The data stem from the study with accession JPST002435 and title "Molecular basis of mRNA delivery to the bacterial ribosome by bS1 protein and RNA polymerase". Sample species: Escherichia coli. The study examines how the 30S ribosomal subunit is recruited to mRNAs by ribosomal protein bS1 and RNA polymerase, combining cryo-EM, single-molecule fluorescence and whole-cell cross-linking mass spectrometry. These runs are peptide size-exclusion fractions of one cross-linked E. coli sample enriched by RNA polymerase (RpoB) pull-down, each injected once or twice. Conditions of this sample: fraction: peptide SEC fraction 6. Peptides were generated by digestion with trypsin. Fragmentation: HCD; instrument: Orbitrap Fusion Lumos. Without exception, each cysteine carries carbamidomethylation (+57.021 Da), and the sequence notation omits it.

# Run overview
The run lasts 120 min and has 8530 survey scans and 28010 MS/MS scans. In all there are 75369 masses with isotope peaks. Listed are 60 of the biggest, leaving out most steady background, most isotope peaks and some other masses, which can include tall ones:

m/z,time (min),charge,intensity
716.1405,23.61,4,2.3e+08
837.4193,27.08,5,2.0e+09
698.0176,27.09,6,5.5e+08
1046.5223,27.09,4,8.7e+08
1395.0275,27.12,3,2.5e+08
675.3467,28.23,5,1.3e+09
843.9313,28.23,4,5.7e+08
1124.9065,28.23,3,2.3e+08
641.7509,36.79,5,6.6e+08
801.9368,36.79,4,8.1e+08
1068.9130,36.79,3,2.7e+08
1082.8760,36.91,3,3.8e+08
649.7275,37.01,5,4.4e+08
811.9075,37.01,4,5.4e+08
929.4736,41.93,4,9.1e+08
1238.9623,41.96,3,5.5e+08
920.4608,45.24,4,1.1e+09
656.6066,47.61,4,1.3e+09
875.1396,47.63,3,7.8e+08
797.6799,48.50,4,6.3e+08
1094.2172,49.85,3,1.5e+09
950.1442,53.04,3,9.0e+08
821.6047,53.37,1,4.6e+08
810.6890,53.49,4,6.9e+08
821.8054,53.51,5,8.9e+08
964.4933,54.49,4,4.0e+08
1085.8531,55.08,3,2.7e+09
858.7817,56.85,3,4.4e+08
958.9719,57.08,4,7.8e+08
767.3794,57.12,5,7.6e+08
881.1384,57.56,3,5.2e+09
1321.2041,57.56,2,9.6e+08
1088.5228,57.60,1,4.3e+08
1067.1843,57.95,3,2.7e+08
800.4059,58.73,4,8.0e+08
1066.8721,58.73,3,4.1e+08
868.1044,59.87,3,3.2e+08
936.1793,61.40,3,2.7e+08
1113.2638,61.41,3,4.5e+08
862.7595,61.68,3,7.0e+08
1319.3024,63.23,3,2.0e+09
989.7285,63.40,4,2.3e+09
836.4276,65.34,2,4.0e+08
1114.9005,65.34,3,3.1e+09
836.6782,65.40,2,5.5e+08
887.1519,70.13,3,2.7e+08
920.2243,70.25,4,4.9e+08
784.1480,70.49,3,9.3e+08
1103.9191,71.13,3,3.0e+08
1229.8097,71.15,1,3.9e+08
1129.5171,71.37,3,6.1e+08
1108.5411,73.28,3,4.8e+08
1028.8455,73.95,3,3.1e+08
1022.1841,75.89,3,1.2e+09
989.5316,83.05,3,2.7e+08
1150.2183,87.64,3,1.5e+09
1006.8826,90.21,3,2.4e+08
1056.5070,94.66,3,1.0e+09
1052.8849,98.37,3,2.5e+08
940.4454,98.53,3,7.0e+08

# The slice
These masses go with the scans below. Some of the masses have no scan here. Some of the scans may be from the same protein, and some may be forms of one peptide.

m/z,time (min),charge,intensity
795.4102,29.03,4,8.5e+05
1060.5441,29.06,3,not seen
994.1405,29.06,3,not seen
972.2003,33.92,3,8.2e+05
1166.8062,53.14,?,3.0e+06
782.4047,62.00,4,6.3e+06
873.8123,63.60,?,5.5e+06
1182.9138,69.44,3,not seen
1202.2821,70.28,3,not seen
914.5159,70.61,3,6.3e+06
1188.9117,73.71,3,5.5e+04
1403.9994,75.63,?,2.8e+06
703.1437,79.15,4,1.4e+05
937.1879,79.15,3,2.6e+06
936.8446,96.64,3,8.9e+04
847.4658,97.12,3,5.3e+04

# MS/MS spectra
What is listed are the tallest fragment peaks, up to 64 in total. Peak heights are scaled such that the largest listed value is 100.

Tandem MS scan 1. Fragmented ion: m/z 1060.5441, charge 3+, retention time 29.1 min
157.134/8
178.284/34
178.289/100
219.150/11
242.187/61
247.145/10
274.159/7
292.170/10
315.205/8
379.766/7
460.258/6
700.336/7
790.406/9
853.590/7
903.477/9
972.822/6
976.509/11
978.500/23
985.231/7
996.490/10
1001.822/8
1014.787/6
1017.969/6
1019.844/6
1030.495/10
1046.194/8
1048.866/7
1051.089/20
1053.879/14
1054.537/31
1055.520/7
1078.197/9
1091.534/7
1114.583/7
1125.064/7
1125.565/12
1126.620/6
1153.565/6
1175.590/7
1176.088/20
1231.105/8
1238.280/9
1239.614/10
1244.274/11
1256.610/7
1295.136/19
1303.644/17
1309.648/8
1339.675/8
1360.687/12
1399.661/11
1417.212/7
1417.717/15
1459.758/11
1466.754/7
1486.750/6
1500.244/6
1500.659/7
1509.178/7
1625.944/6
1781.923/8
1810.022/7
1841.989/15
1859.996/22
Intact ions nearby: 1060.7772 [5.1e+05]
Likeliest peptide: FVVNLQQTGCHLVVLAGNHDSVATLNESR isolated at M+1 (high)
Source protein: Nuclease SbcCD subunit D (sbcD, P0AG77)
Peaks accounted for:
mz,ion
219.150,a2
247.145,b2
460.258,b4
700.336,y13++
790.406,y7
976.509,y9
1054.537,precursor-NH3+++
1091.534,y10
1125.064,y21++
1125.565,y21++ isotope
1175.590,y22++
1176.088,y22++ isotope
1231.105,y23-NH3++
1239.614,y23++
1295.136,y24-NH3++
1303.644,y24++
1399.661,y13
1417.212,y26++
1417.717,y26++ isotope
1466.754,y27++
1781.923,y17

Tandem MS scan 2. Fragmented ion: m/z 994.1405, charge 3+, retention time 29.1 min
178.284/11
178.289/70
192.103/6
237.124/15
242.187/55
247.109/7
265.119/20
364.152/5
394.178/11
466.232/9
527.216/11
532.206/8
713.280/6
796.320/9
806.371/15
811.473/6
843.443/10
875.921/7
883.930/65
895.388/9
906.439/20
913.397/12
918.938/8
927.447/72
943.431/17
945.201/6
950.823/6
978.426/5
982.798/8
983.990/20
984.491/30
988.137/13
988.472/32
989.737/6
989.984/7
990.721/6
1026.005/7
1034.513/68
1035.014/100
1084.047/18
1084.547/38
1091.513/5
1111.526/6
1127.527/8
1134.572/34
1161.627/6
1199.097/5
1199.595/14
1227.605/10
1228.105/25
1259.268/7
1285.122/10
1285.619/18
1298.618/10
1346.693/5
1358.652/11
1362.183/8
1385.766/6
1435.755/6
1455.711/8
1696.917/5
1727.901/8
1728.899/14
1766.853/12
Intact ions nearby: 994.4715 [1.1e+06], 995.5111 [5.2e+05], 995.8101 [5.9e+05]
Likeliest peptide: YTFDGETVTLSPSQGVNQLHGGPEGFDK (very high)
Source protein: Aldose 1-epimerase (galM, P0A9C3)
Peaks accounted for:
mz,ion
237.124,a2
247.109,b2-H2O
265.119,b2
364.152,int. TFD
394.178,b3-H2O
466.232,y4
527.216,b4
713.280,b6
796.320,b7-H2O
806.371,y8
883.930,y17++
895.388,b8-H2O
913.397,b8
918.938,y18-NH3++
927.447,y18++
943.431,y9
983.990,y19++
984.491,y19++ isotope
988.137,precursor-H2O+++
988.472,precursor-NH3+++
1026.005,y20-NH3++
1034.513,y20++
1035.014,y20++ isotope
1084.047,y21++
1084.547,y21++ isotope
1127.527,b10
1134.572,y22++
1199.097,y23++
1199.595,y23++ isotope
1227.605,y24++
1228.105,y24++ isotope
1285.122,y25++
1285.619,y25++ isotope
1298.618,y12
1358.652,y26++
1766.853,y17

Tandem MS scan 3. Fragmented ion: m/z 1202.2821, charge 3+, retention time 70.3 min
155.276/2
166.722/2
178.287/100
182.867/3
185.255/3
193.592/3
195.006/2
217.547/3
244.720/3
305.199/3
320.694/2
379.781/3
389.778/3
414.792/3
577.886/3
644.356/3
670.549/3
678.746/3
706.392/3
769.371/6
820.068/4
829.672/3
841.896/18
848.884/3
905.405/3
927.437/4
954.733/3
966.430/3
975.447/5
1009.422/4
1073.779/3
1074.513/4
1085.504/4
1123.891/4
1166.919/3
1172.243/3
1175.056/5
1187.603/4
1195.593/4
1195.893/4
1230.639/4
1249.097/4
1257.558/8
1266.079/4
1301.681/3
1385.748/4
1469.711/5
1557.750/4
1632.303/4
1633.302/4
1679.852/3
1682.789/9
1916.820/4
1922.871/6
Likeliest peptide: unidentified

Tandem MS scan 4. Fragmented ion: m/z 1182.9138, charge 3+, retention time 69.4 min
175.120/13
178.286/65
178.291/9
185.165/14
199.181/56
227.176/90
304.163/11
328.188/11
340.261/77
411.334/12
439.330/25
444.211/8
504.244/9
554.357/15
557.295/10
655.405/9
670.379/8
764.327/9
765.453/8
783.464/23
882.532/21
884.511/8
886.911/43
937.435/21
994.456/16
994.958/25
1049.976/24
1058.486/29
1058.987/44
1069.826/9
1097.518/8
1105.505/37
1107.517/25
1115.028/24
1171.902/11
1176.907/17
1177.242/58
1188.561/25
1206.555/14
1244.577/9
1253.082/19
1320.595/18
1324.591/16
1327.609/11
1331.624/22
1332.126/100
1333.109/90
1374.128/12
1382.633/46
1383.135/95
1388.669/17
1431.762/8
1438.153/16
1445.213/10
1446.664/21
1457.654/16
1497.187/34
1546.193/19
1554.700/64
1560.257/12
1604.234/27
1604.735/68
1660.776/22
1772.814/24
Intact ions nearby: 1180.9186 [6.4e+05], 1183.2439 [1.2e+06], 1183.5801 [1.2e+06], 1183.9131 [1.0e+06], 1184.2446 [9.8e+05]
Likeliest peptide: LILVDTQVCEFIQNTPAFHNTPMLMEAEER (very high)
Source protein: Uncharacterized protein YfeD (yfeD, P27238)
Peaks accounted for:
mz,ion
175.120,y1
199.181,a2
227.176,b2
304.163,y2
328.188,int. LVD
340.261,b3
411.334,a4
439.330,b4
444.211,int. VDTQ
504.244,y4
554.357,b5
655.405,b6
764.327,y6
765.453,b7-H2O
783.464,b7
882.532,b8
886.911,y15++
937.435,y16++
994.456,y17++
994.958,y17++ isotope
1049.976,y18-NH3++
1058.486,y18++
1058.987,y18++ isotope
1069.826,y27+++
1105.505,y9
1107.517,y28+++
1115.028,y19++
1176.907,precursor-H2O+++
1177.242,precursor-NH3+++
1188.561,y20++
1206.555,y10
1244.577,y21-NH3++
1253.082,y21++
1320.595,y11
1324.591,y22-NH3++
1333.109,y22++
1374.128,y23-NH3++
1382.633,y23++
1383.135,y23++ isotope
1431.762,b12
1438.153,y24-NH3++
1446.664,y24++
1457.654,y12
1497.187,y25++
1546.193,y26-NH3++
1554.700,y26++
1604.234,y27++
1604.735,y13
1660.776,y28++
1772.814,y15

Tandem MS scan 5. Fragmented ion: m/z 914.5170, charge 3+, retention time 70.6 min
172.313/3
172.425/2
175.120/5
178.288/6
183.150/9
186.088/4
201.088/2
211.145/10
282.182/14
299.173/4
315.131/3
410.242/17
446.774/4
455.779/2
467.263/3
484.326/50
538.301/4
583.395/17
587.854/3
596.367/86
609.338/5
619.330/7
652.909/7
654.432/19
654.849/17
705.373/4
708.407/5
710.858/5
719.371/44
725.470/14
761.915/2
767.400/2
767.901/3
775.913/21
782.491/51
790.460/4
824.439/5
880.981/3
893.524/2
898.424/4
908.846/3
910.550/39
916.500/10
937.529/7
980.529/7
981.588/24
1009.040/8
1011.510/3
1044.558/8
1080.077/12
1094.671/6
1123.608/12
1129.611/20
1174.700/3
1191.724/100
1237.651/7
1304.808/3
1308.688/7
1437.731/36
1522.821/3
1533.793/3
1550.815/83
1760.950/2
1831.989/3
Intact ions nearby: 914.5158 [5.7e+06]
Likeliest peptide: NALQLLHFWNAEIPLAQGAAVPLVR (very high)
Source protein: Non-specific ribonucleoside hydrolase RihC (rihC, Q8XA41)
Peaks accounted for:
mz,ion
175.120,y1
183.150,int. IP-CO
186.088,b2
201.088,int. AE
211.145,int. IP
282.182,int. PLA
299.173,b3
315.131,int. NAE
410.242,int. PLAQ
455.779,y9++
467.263,int. PLAQG
484.326,y4
538.301,int. PLAQGA
583.395,y5
587.854,y12-NH3++
596.367,y12++
619.330,b10++
652.909,y13++
654.432,y6
654.849,b11++
710.858,b12-NH3++
719.371,b12++
725.470,y7
767.400,b13-NH3++
767.901,b13-NH3++ isotope
775.913,b13++
782.491,y8
790.460,b7
824.439,b14++
880.981,b15++
893.524,y9-NH3
908.846,precursor-NH3+++
910.550,y9
916.500,b16++
937.529,b8
980.529,b17++
981.588,y10
1009.040,b18++
1044.558,b19++
1080.077,b20++
1094.671,y11
1123.608,b9
1129.611,b21++
1174.700,y12-NH3
1191.724,y12
1237.651,b10
1304.808,y13
1308.688,b11
1437.731,b12
1522.821,a13
1533.793,b13-NH3
1550.815,b13
1760.950,b15
1831.989,b16

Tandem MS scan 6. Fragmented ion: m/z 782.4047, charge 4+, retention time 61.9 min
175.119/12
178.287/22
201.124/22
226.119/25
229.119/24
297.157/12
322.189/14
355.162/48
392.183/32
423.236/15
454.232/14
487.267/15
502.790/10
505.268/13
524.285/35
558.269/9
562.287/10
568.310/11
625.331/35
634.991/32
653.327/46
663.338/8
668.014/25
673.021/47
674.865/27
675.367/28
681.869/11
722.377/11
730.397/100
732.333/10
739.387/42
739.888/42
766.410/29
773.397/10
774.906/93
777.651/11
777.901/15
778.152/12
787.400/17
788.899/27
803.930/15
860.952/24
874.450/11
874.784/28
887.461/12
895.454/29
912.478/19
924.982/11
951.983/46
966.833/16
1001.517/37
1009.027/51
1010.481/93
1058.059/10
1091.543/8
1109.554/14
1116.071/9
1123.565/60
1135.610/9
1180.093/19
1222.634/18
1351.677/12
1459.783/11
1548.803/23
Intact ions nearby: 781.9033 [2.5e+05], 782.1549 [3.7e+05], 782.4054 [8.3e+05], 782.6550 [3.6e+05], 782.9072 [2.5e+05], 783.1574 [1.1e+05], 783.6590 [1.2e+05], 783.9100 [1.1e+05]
Likeliest peptide: DIYIGTLDAFPAQNFPPADYIALGHIHR isolated at M+1 (high)
Source protein: Nuclease SbcCD subunit D (sbcD, P0AG77)
Peaks accounted for:
mz,ion
175.119,y1
201.124,a2
229.119,b2
297.157,int. PAQ
392.183,b3
487.267,y13+++
505.268,b4
558.269,int. PAQNF
562.287,b5
663.338,b6
673.021,y18+++
681.869,y12++
730.397,y13++
777.651,precursor-H2O++++
777.901,precursor-NH3++++
778.152,precursor-NH3++++ isotope
803.930,y14++
860.952,y15++
874.450,y24+++
874.784,y24+++ isotope
924.982,y16++
951.983,y17-NH3++
1009.027,y18++
1091.543,b10-H2O
1109.554,b10
1459.783,y13

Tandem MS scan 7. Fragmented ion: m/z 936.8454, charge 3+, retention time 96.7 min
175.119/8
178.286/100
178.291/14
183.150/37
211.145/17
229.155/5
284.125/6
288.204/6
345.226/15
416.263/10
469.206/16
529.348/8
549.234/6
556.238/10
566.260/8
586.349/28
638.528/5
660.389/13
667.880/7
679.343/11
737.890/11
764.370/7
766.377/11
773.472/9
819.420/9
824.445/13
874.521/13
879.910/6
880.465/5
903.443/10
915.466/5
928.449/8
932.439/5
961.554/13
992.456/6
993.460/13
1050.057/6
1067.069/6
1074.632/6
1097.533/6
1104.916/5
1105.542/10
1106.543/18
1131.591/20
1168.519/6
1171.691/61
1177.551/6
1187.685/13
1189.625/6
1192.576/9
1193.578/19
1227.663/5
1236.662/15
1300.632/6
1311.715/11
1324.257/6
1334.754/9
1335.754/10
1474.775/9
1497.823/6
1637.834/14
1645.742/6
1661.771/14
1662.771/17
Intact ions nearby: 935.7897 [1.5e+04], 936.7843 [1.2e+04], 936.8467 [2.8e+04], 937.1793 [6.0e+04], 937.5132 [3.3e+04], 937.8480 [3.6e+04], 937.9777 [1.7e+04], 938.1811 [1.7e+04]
Likeliest peptide: (pyro)-QLLPIYDKPM(ox)IYYPLSTLMLAGIR (very high)
Source protein: Glucose-1-phosphate thymidylyltransferase 1 (rfbA, P37744)
Peaks accounted for:
mz,ion
175.119,y1
288.204,y2
345.226,y3
416.263,y4
529.348,y5
586.349,y11++
660.389,y6
667.880,y12++
737.890,b12++
773.472,y7
819.420,b13++
824.445,y21+++
874.521,y8
961.554,y9
1074.632,y10
1131.591,b19-H2O++
1171.691,y11
1311.715,b11
1334.754,y12
1335.754,y12 isotope
1474.775,b12
1497.823,y13
1637.834,b13

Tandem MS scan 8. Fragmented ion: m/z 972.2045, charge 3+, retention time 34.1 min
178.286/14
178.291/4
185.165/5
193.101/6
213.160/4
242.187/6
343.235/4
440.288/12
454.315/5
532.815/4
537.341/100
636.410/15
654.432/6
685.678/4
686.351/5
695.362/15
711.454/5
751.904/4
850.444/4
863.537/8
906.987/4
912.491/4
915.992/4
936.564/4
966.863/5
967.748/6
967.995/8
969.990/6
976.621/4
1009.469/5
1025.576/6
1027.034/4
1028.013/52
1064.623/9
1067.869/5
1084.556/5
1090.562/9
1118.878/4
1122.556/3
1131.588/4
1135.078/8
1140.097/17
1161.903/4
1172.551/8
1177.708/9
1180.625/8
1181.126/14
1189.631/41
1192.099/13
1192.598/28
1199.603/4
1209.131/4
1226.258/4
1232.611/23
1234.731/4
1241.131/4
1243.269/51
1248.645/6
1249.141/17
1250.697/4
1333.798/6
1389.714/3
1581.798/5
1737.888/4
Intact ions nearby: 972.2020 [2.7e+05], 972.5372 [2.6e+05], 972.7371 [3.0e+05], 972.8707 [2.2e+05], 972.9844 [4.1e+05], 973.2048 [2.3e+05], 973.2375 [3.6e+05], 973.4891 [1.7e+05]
Likeliest peptide: RVVVSLGPQGALGVDSENCIQVVPPPVK (very high)
Source protein: ATP-dependent 6-phosphofructokinase isozyme 2 (pfkB, P06999)
Peaks accounted for:
mz,ion
343.235,y3
440.288,y4
454.315,b4
532.815,b11++
537.341,y5
636.410,y6
654.432,b6
711.454,b7
863.537,y8
936.564,b9
969.990,b19++
976.621,y9
1064.623,b11
1090.562,b21++
1131.588,b22-NH3++
1140.097,b22++
1177.708,b12
1180.625,b23-H2O++
1181.126,b23-NH3++
1189.631,b23++
1234.731,b13
1250.697,y11
1333.798,b14
1581.798,y14
1737.888,y16

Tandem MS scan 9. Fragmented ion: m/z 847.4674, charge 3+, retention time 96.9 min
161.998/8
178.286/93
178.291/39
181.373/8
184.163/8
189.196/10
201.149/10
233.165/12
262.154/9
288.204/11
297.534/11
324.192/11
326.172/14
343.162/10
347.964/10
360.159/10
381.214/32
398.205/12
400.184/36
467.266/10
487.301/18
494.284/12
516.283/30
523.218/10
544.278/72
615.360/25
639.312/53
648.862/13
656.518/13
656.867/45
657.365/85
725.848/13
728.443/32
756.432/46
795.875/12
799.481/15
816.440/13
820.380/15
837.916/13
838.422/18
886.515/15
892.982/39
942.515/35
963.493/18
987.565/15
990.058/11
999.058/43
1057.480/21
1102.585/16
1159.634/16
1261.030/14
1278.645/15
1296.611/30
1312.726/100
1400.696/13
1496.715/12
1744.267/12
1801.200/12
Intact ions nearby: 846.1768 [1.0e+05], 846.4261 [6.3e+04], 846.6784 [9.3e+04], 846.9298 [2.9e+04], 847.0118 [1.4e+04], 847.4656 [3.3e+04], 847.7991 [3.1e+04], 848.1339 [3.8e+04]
Likeliest peptide: (pyro)-QLVGYLVSQSGLPLDTSALQAQLR (very high)
Source protein: Enterobactin synthase component F (entF, Q8XBV9)
Peaks accounted for:
mz,ion
288.204,y2
324.192,b3
326.172,int. PLD
381.214,b4
487.301,y4
494.284,y9++
516.283,a5
544.278,b5
615.360,y5
656.867,y12++
657.365,b6
728.443,y6
756.432,b7
799.481,y7
886.515,y8
892.982,y17++
942.515,y18++
987.565,y9
990.058,y19-H2O++
999.058,y19++
1102.585,y10
1312.726,y12

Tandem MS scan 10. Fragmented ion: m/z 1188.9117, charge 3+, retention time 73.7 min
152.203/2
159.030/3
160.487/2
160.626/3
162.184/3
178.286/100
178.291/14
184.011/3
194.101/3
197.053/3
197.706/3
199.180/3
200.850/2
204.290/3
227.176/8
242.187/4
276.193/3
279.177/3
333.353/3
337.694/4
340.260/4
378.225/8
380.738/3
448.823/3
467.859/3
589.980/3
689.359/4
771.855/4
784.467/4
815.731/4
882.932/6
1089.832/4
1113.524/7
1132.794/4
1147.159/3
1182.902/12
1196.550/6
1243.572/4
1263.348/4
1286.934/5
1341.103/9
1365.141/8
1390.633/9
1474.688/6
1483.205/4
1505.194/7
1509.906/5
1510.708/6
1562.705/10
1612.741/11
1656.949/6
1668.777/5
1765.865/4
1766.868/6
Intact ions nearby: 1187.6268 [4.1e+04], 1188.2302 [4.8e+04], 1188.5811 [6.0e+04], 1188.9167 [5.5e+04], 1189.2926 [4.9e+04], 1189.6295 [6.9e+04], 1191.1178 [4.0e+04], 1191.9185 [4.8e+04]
Likeliest peptide: LILVDTQVCEFIQNTPAFHNTPMLM(ox)EAEER isolated at M+2 (very low); LILVDTQVCEFIQNTPAFHNTPM(ox)LMEAEER isolated at M+2 (very low)
The peaks do not settle the modification site.
Source protein: Uncharacterized protein YfeD (yfeD, P27238), if the peptide is right
Peaks accounted for under the best match:
mz,ion
199.180,a2
227.176,b2
340.260,b3
1196.550,y20++
1341.103,y22++
1390.633,y23++
1505.194,y25++
1562.705,y26++
1668.777,y28++

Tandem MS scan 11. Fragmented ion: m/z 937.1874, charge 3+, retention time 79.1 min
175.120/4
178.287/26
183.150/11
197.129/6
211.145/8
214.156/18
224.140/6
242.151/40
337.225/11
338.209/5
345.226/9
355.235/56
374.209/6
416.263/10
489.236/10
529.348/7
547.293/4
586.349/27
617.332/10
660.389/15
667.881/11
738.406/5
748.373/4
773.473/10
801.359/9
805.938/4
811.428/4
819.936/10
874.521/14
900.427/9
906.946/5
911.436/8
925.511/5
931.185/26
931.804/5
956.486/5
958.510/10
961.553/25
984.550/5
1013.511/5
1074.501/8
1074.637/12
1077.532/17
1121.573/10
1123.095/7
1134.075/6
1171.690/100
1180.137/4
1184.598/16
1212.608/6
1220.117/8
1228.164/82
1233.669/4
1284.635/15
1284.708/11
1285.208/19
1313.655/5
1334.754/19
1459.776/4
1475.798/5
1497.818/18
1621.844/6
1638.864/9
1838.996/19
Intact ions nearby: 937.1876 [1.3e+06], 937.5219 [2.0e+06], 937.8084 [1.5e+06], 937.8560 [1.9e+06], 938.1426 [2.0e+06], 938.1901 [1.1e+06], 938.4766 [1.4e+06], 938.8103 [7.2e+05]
Compared with scan 7, this peptide measures about 1.03 Da heavier. Shared peaks include that scan's y8, y9, y10, y11, y11++, y12, y12++ and y13. Moved by the same mass, divided by the ion's charge: that scan's b12 to 1475.798, b12++ to 738.406, b13 to 1638.864, b13++ to 819.936.
Likeliest peptide: QLLPIYDKPMIYYPLSTLMLAGIR (very high)
Source protein: Glucose-1-phosphate thymidylyltransferase 1 (rfbA, P37744)
Peaks accounted for:
mz,ion
175.120,y1
183.150,int. LP-CO
211.145,int. LP
214.156,a2
224.140,b2-H2O
242.151,b2
337.225,b3-H2O
338.209,b3-NH3
345.226,y3
355.235,b3
374.209,int. PIY
416.263,y4
489.236,int. PIYD
529.348,y5
586.349,y11++
617.332,int. PIYDK
660.389,y6
667.881,y12++
738.406,b12++
773.473,y7
811.428,b13-NH3++
819.936,b13++
874.521,y8
931.185,precursor-H2O+++
961.553,y9
1074.637,y10
1123.095,y19++
1171.690,y11
1228.164,y21++
1284.708,y22++
1285.208,y22++ isotope
1334.754,y12
1475.798,b12
1497.818,y13
1621.844,b13-NH3
1638.864,b13
1838.996,y16

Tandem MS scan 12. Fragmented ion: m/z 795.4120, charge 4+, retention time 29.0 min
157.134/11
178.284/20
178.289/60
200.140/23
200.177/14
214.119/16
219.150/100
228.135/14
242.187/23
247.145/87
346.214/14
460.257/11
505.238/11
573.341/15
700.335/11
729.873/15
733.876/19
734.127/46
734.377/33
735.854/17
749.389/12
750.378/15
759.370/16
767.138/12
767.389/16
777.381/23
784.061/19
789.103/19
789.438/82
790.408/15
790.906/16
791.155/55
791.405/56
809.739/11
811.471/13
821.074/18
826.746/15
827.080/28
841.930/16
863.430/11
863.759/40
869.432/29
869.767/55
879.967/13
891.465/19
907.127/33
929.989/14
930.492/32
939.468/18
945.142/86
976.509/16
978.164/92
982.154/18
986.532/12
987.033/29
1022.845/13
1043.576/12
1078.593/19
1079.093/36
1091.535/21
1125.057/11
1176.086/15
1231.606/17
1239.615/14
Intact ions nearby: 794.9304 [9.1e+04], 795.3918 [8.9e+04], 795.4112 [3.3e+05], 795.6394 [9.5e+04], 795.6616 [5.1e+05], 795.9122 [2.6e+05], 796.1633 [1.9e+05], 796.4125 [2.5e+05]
Likeliest peptide: FVVNLQQTGCHLVVLAGNHDSVATLNESR (very high)
Source protein: Nuclease SbcCD subunit D (sbcD, P0AG77)
Peaks accounted for:
mz,ion
200.140,int. NL-CO
214.119,int. VN
219.150,a2
228.135,int. NL
247.145,b2
346.214,b3
460.257,b4
505.238,y4
573.341,b5
700.335,y13++
733.876,y27++++
734.127,y27++++ isotope
734.377,y27++++ 2nd isotope
735.854,y14++
750.378,y21+++
784.061,y22+++
790.408,y7
790.906,precursor-H2O++++
791.155,precursor-NH3++++
791.405,precursor-NH3++++ isotope
826.746,y23+++
827.080,y23+++ isotope
841.930,y16++
869.432,y24+++
869.767,y24+++ isotope
891.465,y17++
907.127,y25+++
945.142,y26+++
976.509,y9
978.164,y27+++
1091.535,y10
1125.057,y21++
1239.615,y23++

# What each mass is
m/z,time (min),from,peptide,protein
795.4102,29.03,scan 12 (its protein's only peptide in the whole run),FVVNLQQTGCHLVVLAGNHDSVATLNESR,sbcD (rests on one peptide)
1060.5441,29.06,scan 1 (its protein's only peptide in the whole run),FVVNLQQTGCHLVVLAGNHDSVATLNESR isolated at M+1,sbcD (rests on one peptide)
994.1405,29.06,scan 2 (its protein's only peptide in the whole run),YTFDGETVTLSPSQGVNQLHGGPEGFDK,galM (rests on one peptide)
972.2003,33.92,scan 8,RVVVSLGPQGALGVDSENCIQVVPPPVK,pfkB
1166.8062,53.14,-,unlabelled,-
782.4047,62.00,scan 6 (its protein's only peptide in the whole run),DIYIGTLDAFPAQNFPPADYIALGHIHR isolated at M+1,sbcD (rests on one peptide)
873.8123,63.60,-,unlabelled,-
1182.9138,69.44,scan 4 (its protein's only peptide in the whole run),LILVDTQVCEFIQNTPAFHNTPMLMEAEER,yfeD (rests on one peptide)
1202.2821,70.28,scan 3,unlabelled,-
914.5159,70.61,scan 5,NALQLLHFWNAEIPLAQGAAVPLVR,rihC
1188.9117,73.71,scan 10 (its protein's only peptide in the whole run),LILVDTQVCEFIQNTPAFHNTPMLM(ox)EAEER isolated at M+2 (only a guess),"yfeD, if the peptide is right (rests on one peptide)"
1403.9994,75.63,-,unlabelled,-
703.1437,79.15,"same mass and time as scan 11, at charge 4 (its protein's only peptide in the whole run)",QLLPIYDKPMIYYPLSTLMLAGIR,rfbA (rests on one peptide)
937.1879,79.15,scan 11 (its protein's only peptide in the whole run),QLLPIYDKPMIYYPLSTLMLAGIR,rfbA (rests on one peptide)
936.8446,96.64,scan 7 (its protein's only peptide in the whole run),(pyro)-QLLPIYDKPM(ox)IYYPLSTLMLAGIR,rfbA (rests on one peptide)
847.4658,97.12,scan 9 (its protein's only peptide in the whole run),(pyro)-QLVGYLVSQSGLPLDTSALQAQLR,entF (rests on one peptide)

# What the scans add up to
- Scans 1, 6 and 12: 2 peptides of Nuclease SbcCD subunit D (sbcD, P0AG77). These scans cover residues 66-94 and 198-225 of its 400 residues.